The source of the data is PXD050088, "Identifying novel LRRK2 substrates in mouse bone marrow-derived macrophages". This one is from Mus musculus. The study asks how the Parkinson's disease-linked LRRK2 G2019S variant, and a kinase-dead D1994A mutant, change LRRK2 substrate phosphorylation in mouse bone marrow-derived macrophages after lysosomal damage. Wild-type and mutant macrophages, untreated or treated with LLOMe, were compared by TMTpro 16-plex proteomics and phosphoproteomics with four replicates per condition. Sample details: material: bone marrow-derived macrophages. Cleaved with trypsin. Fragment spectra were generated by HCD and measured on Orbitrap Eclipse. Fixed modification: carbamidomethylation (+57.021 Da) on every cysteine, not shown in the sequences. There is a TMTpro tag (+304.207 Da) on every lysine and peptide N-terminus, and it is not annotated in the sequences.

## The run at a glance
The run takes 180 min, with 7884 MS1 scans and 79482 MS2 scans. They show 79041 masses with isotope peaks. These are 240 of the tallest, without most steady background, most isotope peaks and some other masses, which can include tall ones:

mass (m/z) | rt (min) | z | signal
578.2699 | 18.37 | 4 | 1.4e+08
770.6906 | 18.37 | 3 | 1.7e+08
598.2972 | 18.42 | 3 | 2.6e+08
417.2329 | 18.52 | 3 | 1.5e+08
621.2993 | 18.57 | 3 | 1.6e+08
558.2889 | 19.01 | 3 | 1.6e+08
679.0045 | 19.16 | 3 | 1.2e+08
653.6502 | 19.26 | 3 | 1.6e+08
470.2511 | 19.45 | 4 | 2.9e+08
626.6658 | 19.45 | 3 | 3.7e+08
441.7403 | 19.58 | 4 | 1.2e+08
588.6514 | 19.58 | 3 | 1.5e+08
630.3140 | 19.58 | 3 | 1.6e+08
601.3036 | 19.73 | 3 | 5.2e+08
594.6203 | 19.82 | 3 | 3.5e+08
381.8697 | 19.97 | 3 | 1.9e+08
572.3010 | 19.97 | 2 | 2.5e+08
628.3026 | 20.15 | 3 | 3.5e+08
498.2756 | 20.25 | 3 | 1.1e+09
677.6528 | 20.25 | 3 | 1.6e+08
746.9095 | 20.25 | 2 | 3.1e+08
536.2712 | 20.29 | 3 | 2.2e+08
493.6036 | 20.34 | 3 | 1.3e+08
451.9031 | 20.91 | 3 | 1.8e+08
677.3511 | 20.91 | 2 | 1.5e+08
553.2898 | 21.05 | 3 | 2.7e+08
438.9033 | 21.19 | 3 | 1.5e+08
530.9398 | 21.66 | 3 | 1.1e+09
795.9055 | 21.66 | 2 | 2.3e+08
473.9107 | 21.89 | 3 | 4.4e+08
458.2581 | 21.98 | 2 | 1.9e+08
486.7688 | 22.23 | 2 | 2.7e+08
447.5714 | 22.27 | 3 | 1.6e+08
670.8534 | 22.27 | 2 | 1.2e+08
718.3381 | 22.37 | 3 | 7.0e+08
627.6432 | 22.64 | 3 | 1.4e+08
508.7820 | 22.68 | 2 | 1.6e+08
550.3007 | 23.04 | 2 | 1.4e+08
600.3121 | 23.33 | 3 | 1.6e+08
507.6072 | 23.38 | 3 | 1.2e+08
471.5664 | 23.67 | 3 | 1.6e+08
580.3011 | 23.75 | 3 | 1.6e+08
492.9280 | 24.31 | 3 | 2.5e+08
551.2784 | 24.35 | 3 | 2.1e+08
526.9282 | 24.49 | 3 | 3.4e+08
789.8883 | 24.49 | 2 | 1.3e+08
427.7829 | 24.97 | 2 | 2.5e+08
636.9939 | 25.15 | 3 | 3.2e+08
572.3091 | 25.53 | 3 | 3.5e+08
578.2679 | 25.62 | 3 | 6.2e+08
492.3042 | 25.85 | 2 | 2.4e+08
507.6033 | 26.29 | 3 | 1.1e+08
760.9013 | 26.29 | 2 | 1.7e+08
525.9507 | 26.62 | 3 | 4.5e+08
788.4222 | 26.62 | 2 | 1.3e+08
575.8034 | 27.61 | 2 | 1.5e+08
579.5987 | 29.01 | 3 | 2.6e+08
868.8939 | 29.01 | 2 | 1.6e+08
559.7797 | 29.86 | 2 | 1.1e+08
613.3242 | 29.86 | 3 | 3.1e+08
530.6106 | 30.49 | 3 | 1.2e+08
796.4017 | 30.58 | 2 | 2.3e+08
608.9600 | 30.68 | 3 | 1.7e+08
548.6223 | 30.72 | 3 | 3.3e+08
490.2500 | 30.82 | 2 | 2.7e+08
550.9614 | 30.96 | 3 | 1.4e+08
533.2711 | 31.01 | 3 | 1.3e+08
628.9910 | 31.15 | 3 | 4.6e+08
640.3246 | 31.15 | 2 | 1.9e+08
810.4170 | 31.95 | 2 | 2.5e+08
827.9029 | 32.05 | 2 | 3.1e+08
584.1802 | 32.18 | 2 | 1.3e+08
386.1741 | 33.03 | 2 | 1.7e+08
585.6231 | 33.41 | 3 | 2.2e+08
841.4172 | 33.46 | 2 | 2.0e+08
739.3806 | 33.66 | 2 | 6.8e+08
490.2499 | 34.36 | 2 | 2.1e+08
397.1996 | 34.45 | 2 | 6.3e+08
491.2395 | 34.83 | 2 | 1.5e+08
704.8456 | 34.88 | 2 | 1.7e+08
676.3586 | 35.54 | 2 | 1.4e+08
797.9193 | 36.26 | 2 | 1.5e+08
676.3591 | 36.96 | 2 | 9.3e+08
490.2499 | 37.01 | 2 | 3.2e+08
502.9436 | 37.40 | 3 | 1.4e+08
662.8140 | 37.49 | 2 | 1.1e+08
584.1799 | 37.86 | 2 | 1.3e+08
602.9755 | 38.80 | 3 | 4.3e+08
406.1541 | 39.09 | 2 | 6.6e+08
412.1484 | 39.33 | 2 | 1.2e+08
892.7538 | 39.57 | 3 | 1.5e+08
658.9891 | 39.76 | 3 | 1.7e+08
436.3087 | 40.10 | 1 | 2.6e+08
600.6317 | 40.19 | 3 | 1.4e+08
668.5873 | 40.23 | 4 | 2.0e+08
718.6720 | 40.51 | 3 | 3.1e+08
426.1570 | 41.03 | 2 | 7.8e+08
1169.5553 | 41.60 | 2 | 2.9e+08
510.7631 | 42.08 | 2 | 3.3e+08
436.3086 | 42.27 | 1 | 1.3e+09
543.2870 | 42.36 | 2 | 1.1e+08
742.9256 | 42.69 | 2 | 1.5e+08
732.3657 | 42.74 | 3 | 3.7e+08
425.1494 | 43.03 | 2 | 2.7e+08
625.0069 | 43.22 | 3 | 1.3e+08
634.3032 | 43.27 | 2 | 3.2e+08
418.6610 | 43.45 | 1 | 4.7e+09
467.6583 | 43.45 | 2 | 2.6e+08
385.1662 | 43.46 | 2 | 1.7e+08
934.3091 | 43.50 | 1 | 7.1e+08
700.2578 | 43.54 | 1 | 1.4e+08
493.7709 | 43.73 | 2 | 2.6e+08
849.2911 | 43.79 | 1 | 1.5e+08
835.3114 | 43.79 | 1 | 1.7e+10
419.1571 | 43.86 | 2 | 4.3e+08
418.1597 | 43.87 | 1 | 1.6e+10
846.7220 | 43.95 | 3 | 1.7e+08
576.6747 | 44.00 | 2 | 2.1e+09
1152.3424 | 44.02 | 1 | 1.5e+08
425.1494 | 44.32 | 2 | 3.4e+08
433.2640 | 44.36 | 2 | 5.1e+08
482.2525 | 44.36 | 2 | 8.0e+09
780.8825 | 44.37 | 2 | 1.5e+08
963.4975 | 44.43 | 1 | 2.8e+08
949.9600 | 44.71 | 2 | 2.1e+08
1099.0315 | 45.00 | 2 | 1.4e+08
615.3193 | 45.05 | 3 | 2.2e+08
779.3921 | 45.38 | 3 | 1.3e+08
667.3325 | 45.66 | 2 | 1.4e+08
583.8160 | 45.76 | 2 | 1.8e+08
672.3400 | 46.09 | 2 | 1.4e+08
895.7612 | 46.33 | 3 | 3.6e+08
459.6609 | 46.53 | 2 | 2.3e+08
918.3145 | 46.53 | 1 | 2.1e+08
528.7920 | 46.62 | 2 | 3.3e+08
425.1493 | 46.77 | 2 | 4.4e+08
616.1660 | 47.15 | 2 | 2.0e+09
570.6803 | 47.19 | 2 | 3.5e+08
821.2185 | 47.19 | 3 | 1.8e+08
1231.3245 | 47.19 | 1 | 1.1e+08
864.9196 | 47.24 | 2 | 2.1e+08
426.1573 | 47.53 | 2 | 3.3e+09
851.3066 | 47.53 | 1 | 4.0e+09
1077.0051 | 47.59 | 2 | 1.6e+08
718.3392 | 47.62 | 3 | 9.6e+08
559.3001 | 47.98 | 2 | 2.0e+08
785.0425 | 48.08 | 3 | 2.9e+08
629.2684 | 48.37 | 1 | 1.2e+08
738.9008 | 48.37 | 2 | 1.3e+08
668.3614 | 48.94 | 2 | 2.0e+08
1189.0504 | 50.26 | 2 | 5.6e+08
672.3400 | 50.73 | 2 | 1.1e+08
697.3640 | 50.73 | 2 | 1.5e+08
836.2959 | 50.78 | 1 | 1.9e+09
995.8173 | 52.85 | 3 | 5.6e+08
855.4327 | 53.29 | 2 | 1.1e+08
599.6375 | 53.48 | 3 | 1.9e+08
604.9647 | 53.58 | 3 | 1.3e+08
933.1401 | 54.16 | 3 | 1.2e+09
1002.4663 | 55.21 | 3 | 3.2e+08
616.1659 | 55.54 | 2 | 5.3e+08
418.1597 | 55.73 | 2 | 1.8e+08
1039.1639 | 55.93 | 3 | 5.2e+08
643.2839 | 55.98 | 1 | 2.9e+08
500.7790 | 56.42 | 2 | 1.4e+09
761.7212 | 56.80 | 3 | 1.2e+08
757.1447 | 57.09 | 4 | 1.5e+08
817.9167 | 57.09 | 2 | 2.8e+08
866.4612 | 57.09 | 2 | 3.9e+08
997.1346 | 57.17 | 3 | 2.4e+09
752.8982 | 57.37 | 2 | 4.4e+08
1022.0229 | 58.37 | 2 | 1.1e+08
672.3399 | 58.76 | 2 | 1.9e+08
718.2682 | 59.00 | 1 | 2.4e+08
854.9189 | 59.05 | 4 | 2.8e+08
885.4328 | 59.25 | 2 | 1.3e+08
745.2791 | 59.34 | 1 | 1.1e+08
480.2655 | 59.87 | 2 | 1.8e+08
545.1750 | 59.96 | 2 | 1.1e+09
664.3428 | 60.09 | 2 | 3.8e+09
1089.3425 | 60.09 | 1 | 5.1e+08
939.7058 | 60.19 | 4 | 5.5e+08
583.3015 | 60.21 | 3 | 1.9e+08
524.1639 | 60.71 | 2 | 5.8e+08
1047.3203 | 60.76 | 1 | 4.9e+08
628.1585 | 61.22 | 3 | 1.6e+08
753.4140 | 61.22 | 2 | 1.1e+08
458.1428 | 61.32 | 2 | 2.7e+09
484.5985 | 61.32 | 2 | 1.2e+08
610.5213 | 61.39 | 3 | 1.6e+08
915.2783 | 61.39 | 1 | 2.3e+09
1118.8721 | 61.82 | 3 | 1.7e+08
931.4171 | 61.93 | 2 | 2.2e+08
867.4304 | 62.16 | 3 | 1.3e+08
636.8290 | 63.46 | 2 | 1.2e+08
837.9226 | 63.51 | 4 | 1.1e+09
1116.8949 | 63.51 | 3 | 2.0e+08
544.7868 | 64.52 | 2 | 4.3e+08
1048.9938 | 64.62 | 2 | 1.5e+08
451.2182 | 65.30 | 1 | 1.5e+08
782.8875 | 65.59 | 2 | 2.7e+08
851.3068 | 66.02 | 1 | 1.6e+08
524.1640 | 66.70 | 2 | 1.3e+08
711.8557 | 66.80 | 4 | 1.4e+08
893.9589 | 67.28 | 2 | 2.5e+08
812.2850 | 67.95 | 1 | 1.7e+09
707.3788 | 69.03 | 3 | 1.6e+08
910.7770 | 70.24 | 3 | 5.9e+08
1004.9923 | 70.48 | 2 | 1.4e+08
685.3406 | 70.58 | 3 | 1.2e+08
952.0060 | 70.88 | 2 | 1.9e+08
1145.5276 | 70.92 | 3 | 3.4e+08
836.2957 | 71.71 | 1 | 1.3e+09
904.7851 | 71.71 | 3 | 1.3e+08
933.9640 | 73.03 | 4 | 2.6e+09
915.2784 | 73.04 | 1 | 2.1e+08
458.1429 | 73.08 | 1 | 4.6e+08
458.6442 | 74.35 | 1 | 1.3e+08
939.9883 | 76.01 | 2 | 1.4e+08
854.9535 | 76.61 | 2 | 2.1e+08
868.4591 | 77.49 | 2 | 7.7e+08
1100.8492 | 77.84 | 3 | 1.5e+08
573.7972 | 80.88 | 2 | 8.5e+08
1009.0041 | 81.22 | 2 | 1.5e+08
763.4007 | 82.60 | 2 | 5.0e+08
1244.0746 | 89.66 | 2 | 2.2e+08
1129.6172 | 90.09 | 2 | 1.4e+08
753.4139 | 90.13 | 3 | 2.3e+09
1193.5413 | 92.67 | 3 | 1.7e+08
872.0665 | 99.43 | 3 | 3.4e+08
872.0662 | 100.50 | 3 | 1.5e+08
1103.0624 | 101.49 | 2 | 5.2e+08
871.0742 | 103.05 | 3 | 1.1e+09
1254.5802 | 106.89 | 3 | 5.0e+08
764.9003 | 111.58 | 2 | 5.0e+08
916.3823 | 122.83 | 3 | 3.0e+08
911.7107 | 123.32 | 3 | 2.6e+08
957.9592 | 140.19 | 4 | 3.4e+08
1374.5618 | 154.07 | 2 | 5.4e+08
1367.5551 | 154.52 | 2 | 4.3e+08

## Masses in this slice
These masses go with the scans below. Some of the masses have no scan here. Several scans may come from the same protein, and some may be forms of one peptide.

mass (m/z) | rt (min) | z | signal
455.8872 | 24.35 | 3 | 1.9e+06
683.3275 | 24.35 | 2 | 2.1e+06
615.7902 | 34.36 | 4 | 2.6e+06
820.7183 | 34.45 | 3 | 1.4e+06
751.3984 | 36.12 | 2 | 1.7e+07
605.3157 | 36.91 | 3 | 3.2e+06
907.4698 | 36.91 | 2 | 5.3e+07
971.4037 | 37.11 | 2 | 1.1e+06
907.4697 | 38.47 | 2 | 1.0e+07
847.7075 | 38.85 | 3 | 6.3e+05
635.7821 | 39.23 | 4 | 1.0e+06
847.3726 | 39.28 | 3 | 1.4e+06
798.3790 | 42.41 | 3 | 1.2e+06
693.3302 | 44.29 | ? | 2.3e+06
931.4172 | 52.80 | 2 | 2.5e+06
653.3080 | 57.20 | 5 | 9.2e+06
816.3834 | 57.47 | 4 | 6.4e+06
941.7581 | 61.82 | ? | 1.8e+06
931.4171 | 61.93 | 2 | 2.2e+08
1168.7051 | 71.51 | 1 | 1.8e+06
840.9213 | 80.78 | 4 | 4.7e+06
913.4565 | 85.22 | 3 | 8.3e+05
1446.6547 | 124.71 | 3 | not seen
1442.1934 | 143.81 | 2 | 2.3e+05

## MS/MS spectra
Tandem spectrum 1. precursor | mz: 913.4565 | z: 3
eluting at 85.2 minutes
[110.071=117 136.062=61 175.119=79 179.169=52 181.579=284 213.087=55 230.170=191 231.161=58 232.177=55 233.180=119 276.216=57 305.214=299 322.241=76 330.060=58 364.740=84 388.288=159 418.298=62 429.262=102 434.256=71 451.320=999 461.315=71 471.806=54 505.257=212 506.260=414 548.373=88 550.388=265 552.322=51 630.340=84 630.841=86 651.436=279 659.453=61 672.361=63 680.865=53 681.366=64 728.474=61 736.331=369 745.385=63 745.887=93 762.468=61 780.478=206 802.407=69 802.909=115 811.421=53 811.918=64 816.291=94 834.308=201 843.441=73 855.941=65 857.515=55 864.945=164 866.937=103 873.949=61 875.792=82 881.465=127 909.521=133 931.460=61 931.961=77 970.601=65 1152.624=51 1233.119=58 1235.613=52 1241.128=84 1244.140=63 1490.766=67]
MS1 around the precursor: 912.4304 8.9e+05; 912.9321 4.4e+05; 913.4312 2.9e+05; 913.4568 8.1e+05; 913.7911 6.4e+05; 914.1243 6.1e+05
Suggested sequence: RVVS[Phospho]EICETENQEETVK
Estimated probability: 99%
Close rivals: none
Matched peaks:
231.16: b1(2+)
305.21: intact tag
364.74: b4-98(2+)
429.26: b5-98(2+)
451.32: y1
461.32: b1
550.39: y2
630.34: b8-98(2+)
630.84: b8-98(2+) M+1
651.44: y3
659.45: b3
680.87: b9-98(2+)
681.37: b9-98(2+) M+1
728.47: b4-98
745.39: b10-98(2+)
745.89: b10-98(2+) M+1
762.47: y4-18
780.48: y4
802.41: b11-98(2+)
802.91: b11-98(2+) M+1
857.52: b5-98
909.52: y5
970.60: b6-98

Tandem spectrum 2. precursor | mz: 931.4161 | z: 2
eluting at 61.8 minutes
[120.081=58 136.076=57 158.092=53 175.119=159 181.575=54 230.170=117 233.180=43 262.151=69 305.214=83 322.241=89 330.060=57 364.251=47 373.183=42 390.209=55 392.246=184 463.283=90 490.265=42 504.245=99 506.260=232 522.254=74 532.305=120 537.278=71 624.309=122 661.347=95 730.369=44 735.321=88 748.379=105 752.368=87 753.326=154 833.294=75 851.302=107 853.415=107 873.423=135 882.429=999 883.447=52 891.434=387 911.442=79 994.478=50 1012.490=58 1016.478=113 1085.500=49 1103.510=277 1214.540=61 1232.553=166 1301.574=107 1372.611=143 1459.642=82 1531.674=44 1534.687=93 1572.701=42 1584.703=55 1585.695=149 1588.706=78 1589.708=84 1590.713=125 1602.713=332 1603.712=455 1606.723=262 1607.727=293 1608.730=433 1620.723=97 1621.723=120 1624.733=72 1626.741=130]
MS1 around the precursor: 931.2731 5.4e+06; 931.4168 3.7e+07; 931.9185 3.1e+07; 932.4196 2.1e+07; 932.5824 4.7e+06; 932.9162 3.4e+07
Suggested sequence: SAS[Phospho]ESYTQSFQSR
Estimated probability: 99%
Close rivals: none
Matched peaks:
120.08: Imm-F
136.08: Imm-Y
158.09: y1-17
175.12: y1
262.15: y2
305.21: intact tag
364.25: a1
373.18: y3-17
390.21: y3
392.25: b1
463.28: b2
532.31: b3-98
537.28: y4
624.31: y5
661.35: b4-98
748.38: b5-98
752.37: y6
853.42: y7
882.43: precursor-98(2+)
911.44: b6-98
1012.49: b7-98
1016.48: y8
1085.50: y9-18
1103.51: y9
1214.54: y10-18
1232.55: y10
1301.57: y11-98
1372.61: y12-98

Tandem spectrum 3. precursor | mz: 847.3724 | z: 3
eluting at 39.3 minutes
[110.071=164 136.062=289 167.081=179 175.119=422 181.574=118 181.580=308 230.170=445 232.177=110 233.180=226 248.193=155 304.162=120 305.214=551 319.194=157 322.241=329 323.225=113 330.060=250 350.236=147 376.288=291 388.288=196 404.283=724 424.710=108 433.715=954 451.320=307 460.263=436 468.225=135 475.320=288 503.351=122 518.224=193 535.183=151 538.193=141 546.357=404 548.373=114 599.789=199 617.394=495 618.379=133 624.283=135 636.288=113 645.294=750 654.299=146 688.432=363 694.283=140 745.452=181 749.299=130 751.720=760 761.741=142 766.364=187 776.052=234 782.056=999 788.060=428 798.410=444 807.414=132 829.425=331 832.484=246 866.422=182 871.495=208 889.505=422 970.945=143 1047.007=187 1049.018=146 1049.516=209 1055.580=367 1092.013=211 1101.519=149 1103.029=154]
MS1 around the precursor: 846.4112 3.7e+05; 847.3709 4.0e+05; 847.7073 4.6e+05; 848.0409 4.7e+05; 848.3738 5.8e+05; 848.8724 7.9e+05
Suggested sequence: VAAAAGSGPS[Phospho]PPCS[Phospho]PGHDRER
Estimated probability: 99%
Close rivals: none
Matched peaks:
110.07: Imm-H
175.12: y1
304.16: y2
305.21: intact tag
376.29: a1
404.28: b1
424.71: y7-18(2+)
433.72: y7(2+)
460.26: y3
468.23: y8-98(2+)
475.32: b2
546.36: b3
617.39: b4
645.29: y11-98(2+)
688.43: b5
694.28: y11(2+)
745.45: b6
832.48: b7
866.42: y7
871.50: b8-18
889.51: b8
1055.58: b10-98

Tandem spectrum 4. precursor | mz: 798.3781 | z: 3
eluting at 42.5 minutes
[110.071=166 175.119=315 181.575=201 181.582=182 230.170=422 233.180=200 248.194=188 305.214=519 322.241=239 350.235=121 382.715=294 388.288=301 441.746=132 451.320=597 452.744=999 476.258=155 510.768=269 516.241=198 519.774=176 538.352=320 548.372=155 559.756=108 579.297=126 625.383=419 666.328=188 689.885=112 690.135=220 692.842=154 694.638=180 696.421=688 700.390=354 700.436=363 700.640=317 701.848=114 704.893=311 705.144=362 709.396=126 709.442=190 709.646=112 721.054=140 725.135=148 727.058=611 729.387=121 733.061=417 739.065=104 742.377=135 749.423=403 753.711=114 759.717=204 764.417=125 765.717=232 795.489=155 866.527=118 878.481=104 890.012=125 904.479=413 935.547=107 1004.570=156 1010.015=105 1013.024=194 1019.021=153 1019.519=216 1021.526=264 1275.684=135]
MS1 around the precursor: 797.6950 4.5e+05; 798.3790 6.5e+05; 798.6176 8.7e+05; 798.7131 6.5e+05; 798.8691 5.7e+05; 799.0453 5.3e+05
Suggested sequence: TSRDAS[Phospho]PSSSS[Phospho]AVASSK
Estimated probability: 45%
Close rivals: TSRDAS[Phospho]PS[Phospho]SSSAVASSK (20%); TSRDAS[Phospho]PSS[Phospho]SSAVASSK (20%); TSRDAS[Phospho]PSSS[Phospho]SAVASSK (15%)
The doubt is over which residue is modified.
Matched peaks for the first candidate:
305.21: intact tag
382.72: b4(2+)
451.32: y1
452.74: b6-98(2+)
538.35: y2
625.38: y3
696.42: y4
764.42: b4
765.72: precursor-98(3+)
795.49: y5
866.53: y6
904.48: b6-98
935.55: y7-98

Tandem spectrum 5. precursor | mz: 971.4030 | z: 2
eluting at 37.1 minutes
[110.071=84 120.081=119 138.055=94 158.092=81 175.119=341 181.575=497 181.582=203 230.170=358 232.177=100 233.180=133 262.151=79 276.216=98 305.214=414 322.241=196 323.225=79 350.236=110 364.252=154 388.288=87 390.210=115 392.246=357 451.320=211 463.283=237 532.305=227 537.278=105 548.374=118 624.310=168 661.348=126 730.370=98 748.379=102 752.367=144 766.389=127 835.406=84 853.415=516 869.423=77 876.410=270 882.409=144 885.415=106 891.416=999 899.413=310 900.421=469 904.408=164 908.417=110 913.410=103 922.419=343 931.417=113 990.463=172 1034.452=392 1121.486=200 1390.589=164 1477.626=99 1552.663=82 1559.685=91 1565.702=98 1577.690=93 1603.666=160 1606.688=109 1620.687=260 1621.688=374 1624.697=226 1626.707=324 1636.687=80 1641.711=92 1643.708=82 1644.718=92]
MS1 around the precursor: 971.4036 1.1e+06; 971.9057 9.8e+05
Suggested sequence: SAS[Phospho]ESY[Phospho]TQSFQSR
Estimated probability: 45%
Close rivals: SAS[Phospho]ESYT[Phospho]QSFQSR (20%); SASESY[Phospho]T[Phospho]QSFQSR (15%); SASES[Phospho]Y[Phospho]TQSFQSR (10%)
The doubt is over which residue is modified.
Matched peaks for the first candidate:
120.08: Imm-F
158.09: y1-17
175.12: y1
262.15: y2
305.21: intact tag
364.25: a1
390.21: y3
392.25: b1
463.28: b2
532.31: b3-98
537.28: y4
624.31: y5
661.35: b4-98
748.38: b5-98
752.37: y6
835.41: y7-18
853.42: y7
922.42: precursor-98(2+)

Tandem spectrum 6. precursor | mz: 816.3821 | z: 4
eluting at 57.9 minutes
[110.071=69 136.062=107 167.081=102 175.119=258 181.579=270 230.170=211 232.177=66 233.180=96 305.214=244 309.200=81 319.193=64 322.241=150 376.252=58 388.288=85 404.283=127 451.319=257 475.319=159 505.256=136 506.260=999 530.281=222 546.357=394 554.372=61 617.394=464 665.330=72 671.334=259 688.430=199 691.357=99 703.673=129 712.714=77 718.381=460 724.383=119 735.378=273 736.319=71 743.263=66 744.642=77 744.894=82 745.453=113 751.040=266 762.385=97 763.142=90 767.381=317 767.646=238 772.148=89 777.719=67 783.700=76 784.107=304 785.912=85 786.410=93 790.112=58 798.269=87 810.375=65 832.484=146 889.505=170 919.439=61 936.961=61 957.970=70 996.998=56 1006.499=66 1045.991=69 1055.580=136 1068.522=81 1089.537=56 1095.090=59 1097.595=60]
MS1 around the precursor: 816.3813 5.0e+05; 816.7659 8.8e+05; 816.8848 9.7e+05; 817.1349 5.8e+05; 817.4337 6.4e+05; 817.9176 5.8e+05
Relative to scan 3, the neutral mass is about 722.40 Da heavier. Shared peaks include that scan's b2, b3, b4, b5, b6, b7, b8 and y1.
Suggested sequence: VAAAAGSGPS[Phospho]PPCS[Phospho]PGHDRERQPLLDR
Estimated probability: 90%
Close rivals: none
Matched peaks:
110.07: Imm-H
175.12: y1
305.21: intact tag
404.28: b1
475.32: b2
530.28: y13(3+)
546.36: b3
617.39: b4
688.43: b5
745.45: b6
785.91: y13-18(2+)
786.41: y13-17(2+)
832.48: b7
889.51: b8
957.97: y16-98(2+)
1006.50: y17-98(2+)
1055.58: b10-98

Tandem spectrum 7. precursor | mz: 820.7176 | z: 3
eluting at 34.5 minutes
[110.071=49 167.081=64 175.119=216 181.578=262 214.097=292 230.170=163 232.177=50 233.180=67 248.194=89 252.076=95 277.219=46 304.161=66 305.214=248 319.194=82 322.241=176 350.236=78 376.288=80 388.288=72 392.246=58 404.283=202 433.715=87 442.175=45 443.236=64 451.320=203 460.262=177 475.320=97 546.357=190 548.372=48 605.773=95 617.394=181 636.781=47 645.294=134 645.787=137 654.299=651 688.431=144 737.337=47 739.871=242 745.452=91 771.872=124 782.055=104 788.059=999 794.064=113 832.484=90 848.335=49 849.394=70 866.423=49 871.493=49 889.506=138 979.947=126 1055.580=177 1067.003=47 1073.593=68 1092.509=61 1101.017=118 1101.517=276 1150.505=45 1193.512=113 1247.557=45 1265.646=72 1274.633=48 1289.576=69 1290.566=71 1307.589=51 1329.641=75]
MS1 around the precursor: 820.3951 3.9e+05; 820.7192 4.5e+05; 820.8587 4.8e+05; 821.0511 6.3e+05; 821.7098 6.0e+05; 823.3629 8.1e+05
Relative to scan 3, this peptide measures about 79.96 Da lighter. The peaks in common include that scan's b6, b7, b8, y1, y2, y3, y7 and y7(2+). Moved by the same mass, divided by the ion's charge: scan 3's y11(2+) to 654.30.
Suggested sequence: VAAAAGSGPS[Phospho]PPCSPGHDRER
Estimated probability: 99%
Close rivals: none
Matched peaks:
110.07: Imm-H
175.12: y1
304.16: y2
305.21: intact tag
376.29: a1
404.28: b1
433.72: y7(2+)
442.18: int. PPCS
443.24: y3-17
460.26: y3
475.32: b2
546.36: b3
605.77: y10(2+)
617.39: b4
645.29: y11-18(2+)
645.79: y11-17(2+)
654.30: y11(2+)
688.43: b5
737.34: y13-98(2+)
745.45: b6
788.06: precursor-98(3+)
832.48: b7
849.39: y7-17
866.42: y7
871.49: b8-18
889.51: b8
979.95: y20-98(2+)
1055.58: b10-98
1193.51: y10-17
1289.58: y11-18
1290.57: y11-17
1307.59: y11
1329.64: b12-18

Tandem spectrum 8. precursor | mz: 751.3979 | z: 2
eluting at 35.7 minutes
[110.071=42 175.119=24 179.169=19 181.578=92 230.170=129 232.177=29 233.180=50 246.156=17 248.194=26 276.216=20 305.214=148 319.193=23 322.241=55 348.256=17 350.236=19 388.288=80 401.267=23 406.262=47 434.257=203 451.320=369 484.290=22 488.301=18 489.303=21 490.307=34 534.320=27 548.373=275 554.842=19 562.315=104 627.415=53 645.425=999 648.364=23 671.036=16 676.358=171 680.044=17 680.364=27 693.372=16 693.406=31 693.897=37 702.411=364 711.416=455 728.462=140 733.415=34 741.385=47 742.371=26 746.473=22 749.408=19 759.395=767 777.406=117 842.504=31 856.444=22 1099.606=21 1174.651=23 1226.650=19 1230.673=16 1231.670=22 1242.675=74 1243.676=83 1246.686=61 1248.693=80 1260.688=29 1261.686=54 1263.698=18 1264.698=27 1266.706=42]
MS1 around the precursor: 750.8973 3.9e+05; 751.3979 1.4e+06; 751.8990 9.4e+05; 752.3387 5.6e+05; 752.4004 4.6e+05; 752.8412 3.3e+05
Suggested sequence: EQNT[Phospho]PPK
Estimated probability: 99%
Close rivals: none
Matched peaks:
305.21: intact tag
406.26: a1
434.26: b1
451.32: y1
534.32: a2
548.37: y2
562.32: b2
627.42: y3-18
645.43: y3
648.36: a3
676.36: b3
702.41: precursor-98(2+)
728.46: y4-98
759.40: b4-98
842.50: y5-98
856.44: b5-98

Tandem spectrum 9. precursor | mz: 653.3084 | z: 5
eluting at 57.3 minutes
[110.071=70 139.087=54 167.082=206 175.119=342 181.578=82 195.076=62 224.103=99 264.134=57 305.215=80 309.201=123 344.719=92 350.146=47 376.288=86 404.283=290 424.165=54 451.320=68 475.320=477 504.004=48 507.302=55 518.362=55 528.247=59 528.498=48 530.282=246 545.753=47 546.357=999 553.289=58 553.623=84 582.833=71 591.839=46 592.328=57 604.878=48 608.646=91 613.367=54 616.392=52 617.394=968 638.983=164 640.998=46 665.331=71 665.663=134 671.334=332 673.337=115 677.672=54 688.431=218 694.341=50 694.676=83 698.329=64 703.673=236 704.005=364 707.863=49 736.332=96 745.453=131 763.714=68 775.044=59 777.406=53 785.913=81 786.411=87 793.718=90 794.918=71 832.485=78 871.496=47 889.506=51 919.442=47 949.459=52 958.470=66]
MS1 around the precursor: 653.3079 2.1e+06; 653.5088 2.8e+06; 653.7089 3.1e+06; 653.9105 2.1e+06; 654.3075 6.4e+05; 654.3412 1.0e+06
Same neutral mass as scan 6, at another charge. The peaks in common include scan 6's b3, b4, b5, b6, b7, b8, y1 and y13(3+).
Suggested sequence: VAAAAGSGPS[Phospho]PPCS[Phospho]PGHDRERQPLLDR
Estimated probability: 98%
Close rivals: none
Matched peaks:
110.07: Imm-H
175.12: y1
305.22: intact tag
376.29: a1
404.28: b1
475.32: b2
518.36: a3
530.28: y13(3+)
546.36: b3
582.83: y9-18(2+)
591.84: y9(2+)
613.37: y5
617.39: b4
688.43: b5
745.45: b6
785.91: y13-18(2+)
786.41: y13-17(2+)
794.92: y13(2+)
832.49: b7
871.50: b8-18
889.51: b8

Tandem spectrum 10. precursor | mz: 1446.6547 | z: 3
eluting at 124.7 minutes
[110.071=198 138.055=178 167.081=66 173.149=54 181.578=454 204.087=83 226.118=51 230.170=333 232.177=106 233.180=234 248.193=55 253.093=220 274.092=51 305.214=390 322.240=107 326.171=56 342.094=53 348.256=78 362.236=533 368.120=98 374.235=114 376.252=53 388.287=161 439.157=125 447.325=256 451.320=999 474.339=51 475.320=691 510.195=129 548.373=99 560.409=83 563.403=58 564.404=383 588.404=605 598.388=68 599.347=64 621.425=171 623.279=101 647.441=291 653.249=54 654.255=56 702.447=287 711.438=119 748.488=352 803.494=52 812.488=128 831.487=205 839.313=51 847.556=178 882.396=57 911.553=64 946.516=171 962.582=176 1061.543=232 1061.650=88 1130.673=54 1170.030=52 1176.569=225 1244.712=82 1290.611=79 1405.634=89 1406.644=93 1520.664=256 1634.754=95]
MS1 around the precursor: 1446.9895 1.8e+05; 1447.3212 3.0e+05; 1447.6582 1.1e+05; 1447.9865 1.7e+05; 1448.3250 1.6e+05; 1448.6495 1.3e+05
Suggested sequence: GIINEDDDNDDIM[Oxidation]LAADHDLGDDENS[Phospho]VDVTM[Oxidation]LK
Estimated probability: 99%
Close rivals: none
Matched peaks:
110.07: Imm-H
253.09: int. DH
305.21: intact tag
362.24: b1
368.12: int. DHD
439.16: int. ADHD
447.33: a2
451.32: y1
475.32: b2
560.41: a3
564.40: y2
588.40: b3
647.44: y3-64
702.45: b4
711.44: y3
748.49: y4-64
803.49: a5
812.49: y4
831.49: b5
847.56: y5-64
911.55: y5
946.52: b6
962.58: y6-64
1061.54: b7
1061.65: y7-64
1176.57: b8
1290.61: b9
1405.63: b10
1406.64: b10 M+1
1520.66: b11

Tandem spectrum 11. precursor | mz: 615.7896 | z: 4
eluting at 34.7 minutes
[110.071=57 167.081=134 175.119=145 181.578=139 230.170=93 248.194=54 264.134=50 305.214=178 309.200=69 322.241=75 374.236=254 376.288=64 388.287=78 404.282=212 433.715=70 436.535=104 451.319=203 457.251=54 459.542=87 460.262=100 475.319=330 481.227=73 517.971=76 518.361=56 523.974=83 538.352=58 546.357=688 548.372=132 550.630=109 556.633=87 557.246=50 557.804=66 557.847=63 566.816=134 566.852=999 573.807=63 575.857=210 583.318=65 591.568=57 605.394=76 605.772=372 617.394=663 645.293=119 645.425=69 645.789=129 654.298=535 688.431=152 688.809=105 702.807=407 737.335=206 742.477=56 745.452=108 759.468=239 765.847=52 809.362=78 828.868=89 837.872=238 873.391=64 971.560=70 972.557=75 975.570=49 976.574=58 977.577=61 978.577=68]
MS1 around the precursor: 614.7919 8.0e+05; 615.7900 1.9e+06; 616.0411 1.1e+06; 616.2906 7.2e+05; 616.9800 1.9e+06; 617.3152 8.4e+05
Same neutral mass as scan 7, at another charge and at about the same time. The peaks in common include scan 7's b4, b5, b6, y1, y3, y7(2+), y10(2+) and y11(2+).
Suggested sequence: VAAAAGSGPS[Phospho]PPCSPGHDRER
Estimated probability: 99%
Close rivals: none
Matched peaks:
110.07: Imm-H
175.12: y1
305.21: intact tag
376.29: a1
404.28: b1
433.72: y7(2+)
436.54: y11(3+)
460.26: y3
475.32: b2
518.36: a3
546.36: b3
557.25: y9(2+)
605.77: y10(2+)
617.39: b4
645.29: y11-18(2+)
645.79: y11-17(2+)
654.30: y11(2+)
688.43: b5
688.81: y12-98(2+)
737.34: y13-98(2+)
745.45: b6
765.85: y14-98(2+)
809.36: y15-98(2+)
837.87: y16-98(2+)
873.39: y17-98(2+)

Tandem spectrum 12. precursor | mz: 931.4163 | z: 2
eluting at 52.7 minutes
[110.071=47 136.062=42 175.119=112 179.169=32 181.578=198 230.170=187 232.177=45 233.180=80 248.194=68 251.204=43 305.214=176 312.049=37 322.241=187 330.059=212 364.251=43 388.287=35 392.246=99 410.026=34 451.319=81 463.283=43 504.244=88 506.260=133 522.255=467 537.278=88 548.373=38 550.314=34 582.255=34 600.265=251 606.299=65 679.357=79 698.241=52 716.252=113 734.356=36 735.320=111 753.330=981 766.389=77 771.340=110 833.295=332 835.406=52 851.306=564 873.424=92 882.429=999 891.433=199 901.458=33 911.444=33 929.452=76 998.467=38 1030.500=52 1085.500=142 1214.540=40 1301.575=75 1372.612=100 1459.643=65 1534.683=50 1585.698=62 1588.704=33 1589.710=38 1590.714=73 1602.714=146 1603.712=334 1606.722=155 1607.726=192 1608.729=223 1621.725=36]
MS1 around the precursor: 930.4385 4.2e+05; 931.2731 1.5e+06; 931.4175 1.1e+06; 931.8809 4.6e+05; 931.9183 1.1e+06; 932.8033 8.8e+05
The same precursor as scan 2, but 9 min earlier. A modification may sit on another residue here, which would move the fragments between the two sites. Recurring here: scan 2's b1, b2, y1 and y4.
Suggested sequence: SASESYTQS[Phospho]FQSR
Estimated probability: 90%
Close rivals: SASESYTQSFQS[Phospho]R (5%)
The doubt is over which residue is modified.
Matched peaks for the first candidate:
175.12: y1
305.21: intact tag
364.25: a1
392.25: b1
463.28: b2
537.28: y4
550.31: b3
606.30: y5-98
679.36: b4
734.36: y6-98
766.39: b5
835.41: y7-98
882.43: precursor-98(2+)
901.46: a6
911.44: b6-18
929.45: b6
998.47: y8-98
1030.50: b7
1085.50: y9-98
1214.54: y10-98
1301.58: y11-98
1372.61: y12-98

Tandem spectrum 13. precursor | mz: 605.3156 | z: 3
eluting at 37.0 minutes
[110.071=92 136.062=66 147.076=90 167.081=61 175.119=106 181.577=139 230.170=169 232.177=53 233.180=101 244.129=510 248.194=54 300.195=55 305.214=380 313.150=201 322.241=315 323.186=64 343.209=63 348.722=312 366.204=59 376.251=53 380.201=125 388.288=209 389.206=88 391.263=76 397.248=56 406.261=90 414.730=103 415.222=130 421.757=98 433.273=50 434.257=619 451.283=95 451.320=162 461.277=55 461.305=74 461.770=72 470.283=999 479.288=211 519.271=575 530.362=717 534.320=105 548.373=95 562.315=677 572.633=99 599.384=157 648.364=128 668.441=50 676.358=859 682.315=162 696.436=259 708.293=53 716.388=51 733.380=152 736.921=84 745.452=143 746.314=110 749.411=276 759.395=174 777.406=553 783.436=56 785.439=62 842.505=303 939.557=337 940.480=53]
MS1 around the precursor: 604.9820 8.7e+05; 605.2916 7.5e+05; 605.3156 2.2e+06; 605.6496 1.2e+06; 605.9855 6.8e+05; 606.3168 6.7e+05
Against scan 8, this peptide measures about 312.14 Da heavier. Shared peaks include that scan's b1, b2 and b3.
Suggested sequence: EQNTPPKS[Phospho]PQ
Estimated probability: 99%
Close rivals: none
Matched peaks:
147.08: y1
244.13: y2
305.21: intact tag
313.15: y3-98
380.20: y7(3+)
406.26: a1
421.76: y5-98(2+)
434.26: b1
470.28: y6-98(2+)
519.27: y6(2+)
530.36: int. PK
534.32: a2
562.32: b2
648.36: a3
676.36: b3
736.92: b8-98(2+)
745.45: y4-98
749.41: a4
759.40: b4-18
777.41: b4
842.51: y5-98
939.56: y6-98
940.48: y5

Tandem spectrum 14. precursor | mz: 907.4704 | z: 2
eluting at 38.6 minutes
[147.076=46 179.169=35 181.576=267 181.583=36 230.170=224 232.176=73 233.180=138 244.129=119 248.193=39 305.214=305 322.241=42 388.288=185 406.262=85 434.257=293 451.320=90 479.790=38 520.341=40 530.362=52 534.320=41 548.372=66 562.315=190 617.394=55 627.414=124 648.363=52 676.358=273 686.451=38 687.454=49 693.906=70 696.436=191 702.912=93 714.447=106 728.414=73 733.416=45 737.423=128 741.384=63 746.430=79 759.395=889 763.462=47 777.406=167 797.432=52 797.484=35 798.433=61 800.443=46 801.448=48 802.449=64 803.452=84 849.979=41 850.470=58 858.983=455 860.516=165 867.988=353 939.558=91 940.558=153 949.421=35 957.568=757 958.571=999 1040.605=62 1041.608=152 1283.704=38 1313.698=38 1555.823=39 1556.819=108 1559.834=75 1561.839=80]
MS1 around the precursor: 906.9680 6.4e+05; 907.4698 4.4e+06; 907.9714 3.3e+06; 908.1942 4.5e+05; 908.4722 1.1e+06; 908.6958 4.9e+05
The same neutral mass as scan 13, at another charge, but 2 min later. A modification may sit on another residue here, which would move the fragments between the two sites. Recurring here: that scan's b1, b2, b3, y1 and y2.
Suggested sequence: EQNT[Phospho]PPKSPQ
Estimated probability: 99%
Close rivals: none
Matched peaks:
147.08: y1
244.13: y2
305.21: intact tag
406.26: a1
434.26: b1
534.32: a2
562.32: b2
617.39: int. PKS
627.41: int. PPK
648.36: a3
676.36: b3
714.45: int. PPKS
746.43: y4-17
759.40: b4-98
763.46: y4
860.52: y5
939.56: y6-18
957.57: y6
1040.61: y7-98

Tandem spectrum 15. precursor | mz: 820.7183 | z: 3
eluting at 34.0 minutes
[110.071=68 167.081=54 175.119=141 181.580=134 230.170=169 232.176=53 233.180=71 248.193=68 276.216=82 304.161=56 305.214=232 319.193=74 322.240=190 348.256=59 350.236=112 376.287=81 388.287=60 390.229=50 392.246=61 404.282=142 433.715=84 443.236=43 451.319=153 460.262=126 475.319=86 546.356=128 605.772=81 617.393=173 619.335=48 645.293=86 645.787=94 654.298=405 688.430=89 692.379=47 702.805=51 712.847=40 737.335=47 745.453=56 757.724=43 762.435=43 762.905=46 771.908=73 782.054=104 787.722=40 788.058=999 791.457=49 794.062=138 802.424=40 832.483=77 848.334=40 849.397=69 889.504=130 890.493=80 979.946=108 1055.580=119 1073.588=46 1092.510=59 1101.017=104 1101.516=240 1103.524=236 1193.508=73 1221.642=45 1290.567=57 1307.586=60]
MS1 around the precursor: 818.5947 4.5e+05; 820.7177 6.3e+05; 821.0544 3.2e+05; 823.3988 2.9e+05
Same precursor as scan 7. Shared peaks include that scan's b8, y1, y2, y3, y7(2+), y10(2+), y11 and y11(2+).
Suggested sequence: VAAAAGSGPS[Phospho]PPCSPGHDRER
Estimated probability: 99%
Close rivals: none
Matched peaks:
110.07: Imm-H
175.12: y1
304.16: y2
305.21: intact tag
376.29: a1
404.28: b1
433.72: y7(2+)
443.24: y3-17
460.26: y3
475.32: b2
546.36: b3
605.77: y10(2+)
617.39: b4
645.29: y11-18(2+)
645.79: y11-17(2+)
654.30: y11(2+)
688.43: b5
737.34: y13-98(2+)
745.45: b6
788.06: precursor-98(3+)
832.48: b7
849.40: y7-17
889.50: b8
979.95: y20-98(2+)
1055.58: b10-98
1193.51: y10-17
1290.57: y11-17
1307.59: y11

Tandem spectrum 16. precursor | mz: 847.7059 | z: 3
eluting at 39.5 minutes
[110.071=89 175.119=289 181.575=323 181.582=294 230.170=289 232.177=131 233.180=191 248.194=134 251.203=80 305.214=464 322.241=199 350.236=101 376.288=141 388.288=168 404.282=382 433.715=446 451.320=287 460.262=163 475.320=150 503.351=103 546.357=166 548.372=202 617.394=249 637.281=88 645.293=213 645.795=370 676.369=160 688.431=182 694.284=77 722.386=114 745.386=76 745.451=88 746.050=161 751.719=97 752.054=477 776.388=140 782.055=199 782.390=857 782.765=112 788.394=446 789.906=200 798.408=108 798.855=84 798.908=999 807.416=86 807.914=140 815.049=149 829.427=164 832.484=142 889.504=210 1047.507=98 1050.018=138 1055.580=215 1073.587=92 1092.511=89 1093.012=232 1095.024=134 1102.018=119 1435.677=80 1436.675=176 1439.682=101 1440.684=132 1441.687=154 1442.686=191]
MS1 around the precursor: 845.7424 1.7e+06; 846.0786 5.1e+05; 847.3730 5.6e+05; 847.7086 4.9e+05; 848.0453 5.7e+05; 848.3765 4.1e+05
Suggested sequence: VAAAAGSGPS[Phospho]PPCS[Phospho]PGHDRER via the M+1 peak
Estimated probability: 99%
Close rivals: none
Matched peaks:
110.07: Imm-H
175.12: y1
305.21: intact tag
376.29: a1
404.28: b1
433.72: y7(2+)
460.26: y3
475.32: b2
546.36: b3
617.39: b4
645.29: y11-98(2+)
645.80: y11-98(2+) M+1
688.43: b5
694.28: y11(2+)
745.45: b6
832.48: b7
889.50: b8
1055.58: b10-98

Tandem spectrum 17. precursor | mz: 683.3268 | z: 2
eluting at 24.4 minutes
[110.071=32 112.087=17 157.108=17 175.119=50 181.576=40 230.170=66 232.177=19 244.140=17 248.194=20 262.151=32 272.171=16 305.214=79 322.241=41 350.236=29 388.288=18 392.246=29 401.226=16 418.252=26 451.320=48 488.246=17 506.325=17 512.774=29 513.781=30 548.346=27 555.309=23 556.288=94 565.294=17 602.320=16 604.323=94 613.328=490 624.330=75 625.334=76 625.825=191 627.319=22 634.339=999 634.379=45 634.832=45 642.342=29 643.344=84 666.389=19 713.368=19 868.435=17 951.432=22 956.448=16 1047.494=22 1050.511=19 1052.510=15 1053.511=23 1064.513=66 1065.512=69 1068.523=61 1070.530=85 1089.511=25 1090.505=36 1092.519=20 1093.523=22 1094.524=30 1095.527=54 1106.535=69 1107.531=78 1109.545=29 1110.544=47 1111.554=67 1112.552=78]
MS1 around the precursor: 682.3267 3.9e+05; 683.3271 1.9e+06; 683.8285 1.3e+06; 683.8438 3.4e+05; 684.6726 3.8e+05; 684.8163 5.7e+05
Suggested sequence: SYS[Phospho]PERSR
Estimated probability: 90%
Close rivals: SYSPERS[Phospho]R (10%)
The doubt is over which residue is modified.
Matched peaks for the first candidate:
112.09: Imm-R-17
157.11: y1-18
175.12: y1
244.14: y2-18
262.15: y2
305.21: intact tag
392.25: b1
401.23: y3-17
418.25: y3
555.31: b2
624.33: b3-98
627.32: y5-17
634.34: precursor-98(2+)
713.37: y6-98

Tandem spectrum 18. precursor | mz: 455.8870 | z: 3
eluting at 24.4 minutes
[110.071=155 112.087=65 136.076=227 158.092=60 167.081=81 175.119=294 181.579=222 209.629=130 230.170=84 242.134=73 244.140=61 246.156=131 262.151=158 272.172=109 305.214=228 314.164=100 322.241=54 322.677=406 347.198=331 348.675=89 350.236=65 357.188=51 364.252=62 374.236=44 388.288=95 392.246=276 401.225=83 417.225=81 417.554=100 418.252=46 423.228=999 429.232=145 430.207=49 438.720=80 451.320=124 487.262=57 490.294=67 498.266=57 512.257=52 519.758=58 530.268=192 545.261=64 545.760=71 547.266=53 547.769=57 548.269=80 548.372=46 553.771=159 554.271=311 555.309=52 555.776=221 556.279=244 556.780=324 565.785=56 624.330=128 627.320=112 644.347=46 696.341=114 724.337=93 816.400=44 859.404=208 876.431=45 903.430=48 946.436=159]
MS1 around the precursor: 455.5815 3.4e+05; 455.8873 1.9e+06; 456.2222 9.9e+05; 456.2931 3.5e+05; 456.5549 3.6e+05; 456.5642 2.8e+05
The same neutral mass as scan 17, in a different charge state and at about the same time. Recurring here: scan 17's b1, b2, y1, y2 and y3.
Suggested sequence: SYS[Phospho]PERSR
Estimated probability: 99%
Close rivals: none
Matched peaks:
112.09: Imm-R-17
136.08: Imm-Y
158.09: y1-17
175.12: y1
209.63: y3(2+)
244.14: y2-18
262.15: y2
305.21: intact tag
314.16: y5-17(2+)
322.68: y5(2+)
357.19: y6-98(2+)
364.25: a1
392.25: b1
401.23: y3-17
418.25: y3
423.23: precursor-98(3+)
438.72: y7-98(2+)
530.27: y4-17
555.31: b2
624.33: b3-98
627.32: y5-17
644.35: y5
876.43: y7-98

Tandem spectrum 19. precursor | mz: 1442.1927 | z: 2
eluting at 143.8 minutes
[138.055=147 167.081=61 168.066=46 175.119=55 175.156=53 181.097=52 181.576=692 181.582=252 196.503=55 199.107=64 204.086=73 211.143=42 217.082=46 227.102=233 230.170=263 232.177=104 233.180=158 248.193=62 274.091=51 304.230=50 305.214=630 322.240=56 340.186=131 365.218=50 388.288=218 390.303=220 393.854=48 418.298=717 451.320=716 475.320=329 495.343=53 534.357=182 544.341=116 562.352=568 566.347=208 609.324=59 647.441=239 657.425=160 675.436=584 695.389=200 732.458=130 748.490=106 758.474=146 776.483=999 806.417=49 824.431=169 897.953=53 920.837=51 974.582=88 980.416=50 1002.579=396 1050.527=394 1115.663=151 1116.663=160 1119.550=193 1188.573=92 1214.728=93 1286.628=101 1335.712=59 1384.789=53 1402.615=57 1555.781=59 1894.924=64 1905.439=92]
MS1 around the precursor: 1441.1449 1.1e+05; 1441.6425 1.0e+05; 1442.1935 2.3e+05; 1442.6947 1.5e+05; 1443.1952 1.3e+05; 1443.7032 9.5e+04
Suggested sequence: LGSLTPEIVS[Phospho]TPSS[Phospho]PEEEDK
Estimated probability: 40%
Close rivals: LGSLTPEIVST[Phospho]PSS[Phospho]PEEEDK (40%); LGSLTPEIVSTPS[Phospho]S[Phospho]PEEEDK (15%)
The doubt is over which residue is modified.
Matched peaks for the first candidate:
181.10: int. TP-18
199.11: int. TP
227.10: int. PE
305.21: intact tag
340.19: int. PEI
390.30: a1
418.30: b1
451.32: y1
475.32: b2
534.36: a3
544.34: b3-18
562.35: b3
566.35: y2
647.44: a4
657.43: b4-18
675.44: b4
695.39: y3
748.49: a5
758.47: b5-18
776.48: b5
806.42: y4-18
824.43: y4
974.58: a7
1002.58: b7
1050.53: y6
1115.66: b8
1116.66: b8 M+1
1119.55: y7-98
1214.73: b9
1384.79: b11-98

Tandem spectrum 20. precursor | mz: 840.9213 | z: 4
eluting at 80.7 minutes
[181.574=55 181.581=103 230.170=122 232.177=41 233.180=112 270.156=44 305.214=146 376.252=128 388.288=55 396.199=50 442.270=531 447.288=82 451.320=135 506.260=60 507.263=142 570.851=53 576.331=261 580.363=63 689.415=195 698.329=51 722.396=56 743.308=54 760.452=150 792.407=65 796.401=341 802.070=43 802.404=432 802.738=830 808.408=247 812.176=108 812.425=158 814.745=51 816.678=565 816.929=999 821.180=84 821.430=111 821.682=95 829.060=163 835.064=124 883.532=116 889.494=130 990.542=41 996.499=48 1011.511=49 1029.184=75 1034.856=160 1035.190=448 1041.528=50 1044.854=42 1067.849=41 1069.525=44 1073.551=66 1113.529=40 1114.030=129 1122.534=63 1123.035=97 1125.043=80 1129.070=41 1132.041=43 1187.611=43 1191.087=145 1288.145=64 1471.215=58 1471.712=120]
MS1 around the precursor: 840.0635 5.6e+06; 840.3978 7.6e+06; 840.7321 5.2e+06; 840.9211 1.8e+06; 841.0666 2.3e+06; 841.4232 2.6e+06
Suggested sequence: AAELAETQS[Phospho]EEEKEEDFREK
Estimated probability: 95%
Close rivals: none
Matched peaks:
305.21: intact tag
376.25: b1
442.27: y4(2+)
447.29: b2
451.32: y1
576.33: b3
580.36: y2
689.42: b4
760.45: b5
883.53: y4
889.49: b6
990.54: b7
1113.53: y12-17(2+)

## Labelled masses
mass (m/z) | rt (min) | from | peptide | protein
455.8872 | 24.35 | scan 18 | SYS[Phospho]PERSR | Pphln1
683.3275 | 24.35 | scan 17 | SYS[Phospho]PERSR (site uncertain) | Pphln1
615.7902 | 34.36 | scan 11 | VAAAAGSGPS[Phospho]PPCSPGHDRER | Pi4k2a
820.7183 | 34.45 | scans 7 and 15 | VAAAAGSGPS[Phospho]PPCSPGHDRER | Pi4k2a
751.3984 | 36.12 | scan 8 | EQNT[Phospho]PPK | Larp4b
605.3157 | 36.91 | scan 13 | EQNTPPKS[Phospho]PQ | Larp4b
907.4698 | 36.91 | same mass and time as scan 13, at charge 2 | EQNTPPKS[Phospho]PQ | Larp4b
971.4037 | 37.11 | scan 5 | SAS[Phospho]ESY[Phospho]TQSFQSR (site uncertain) | Pi4k2a
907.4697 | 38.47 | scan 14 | EQNT[Phospho]PPKSPQ | Larp4b
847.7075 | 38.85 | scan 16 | VAAAAGSGPS[Phospho]PPCS[Phospho]PGHDRER via the M+1 peak | Pi4k2a
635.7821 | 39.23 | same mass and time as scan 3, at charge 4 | VAAAAGSGPS[Phospho]PPCS[Phospho]PGHDRER | Pi4k2a
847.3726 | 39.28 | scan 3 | VAAAAGSGPS[Phospho]PPCS[Phospho]PGHDRER | Pi4k2a
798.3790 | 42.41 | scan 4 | TSRDAS[Phospho]PSSSS[Phospho]AVASSK (site uncertain) | Pphln1
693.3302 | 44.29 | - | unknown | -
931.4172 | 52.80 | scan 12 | SASESYTQS[Phospho]FQSR (site uncertain) | Pi4k2a
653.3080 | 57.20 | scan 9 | VAAAAGSGPS[Phospho]PPCS[Phospho]PGHDRERQPLLDR | Pi4k2a
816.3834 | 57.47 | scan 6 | VAAAAGSGPS[Phospho]PPCS[Phospho]PGHDRERQPLLDR | Pi4k2a
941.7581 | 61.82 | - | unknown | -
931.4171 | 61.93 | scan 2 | SAS[Phospho]ESYTQSFQSR | Pi4k2a
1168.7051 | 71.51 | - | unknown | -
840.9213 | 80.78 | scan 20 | AAELAETQS[Phospho]EEEKEEDFREK | Wdhd1
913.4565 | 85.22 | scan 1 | RVVS[Phospho]EICETENQEETVK | Wdhd1
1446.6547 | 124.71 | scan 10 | GIINEDDDNDDIM[Oxidation]LAADHDLGDDENS[Phospho]VDVTM[Oxidation]LK | Wdhd1
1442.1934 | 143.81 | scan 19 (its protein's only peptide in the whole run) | LGSLTPEIVS[Phospho]TPSS[Phospho]PEEEDK (site uncertain) | Ubxn2b (rests on one peptide)

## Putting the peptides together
- Scans 1, 10 and 20: 3 peptides of WD repeat and HMG-box DNA-binding protein 1 (Wdhd1, P59328). These scans cover residues 352-384, 813-832 and 1074-1090 of its 1117 residues.
- Scans 2, 3, 5, 6, 7, 9, 11, 12, 15 and 16: 3 peptides of Phosphatidylinositol 4-kinase type 2-alpha (Pi4k2a, Q2TBE6). These scans cover residues 38-64 and 460-472 of its 479 residues.
- Scans 4, 17 and 18: 2 peptides of Periphilin-1 (Pphln1, Q8K2H1). These scans cover residues 167-174 and 214-230 of its 381 residues.
- Scans 8, 13 and 14: 2 peptides of La-related protein 4B (Larp4b, Q6A0A2). These scans cover residues 732-741 of its 741 residues.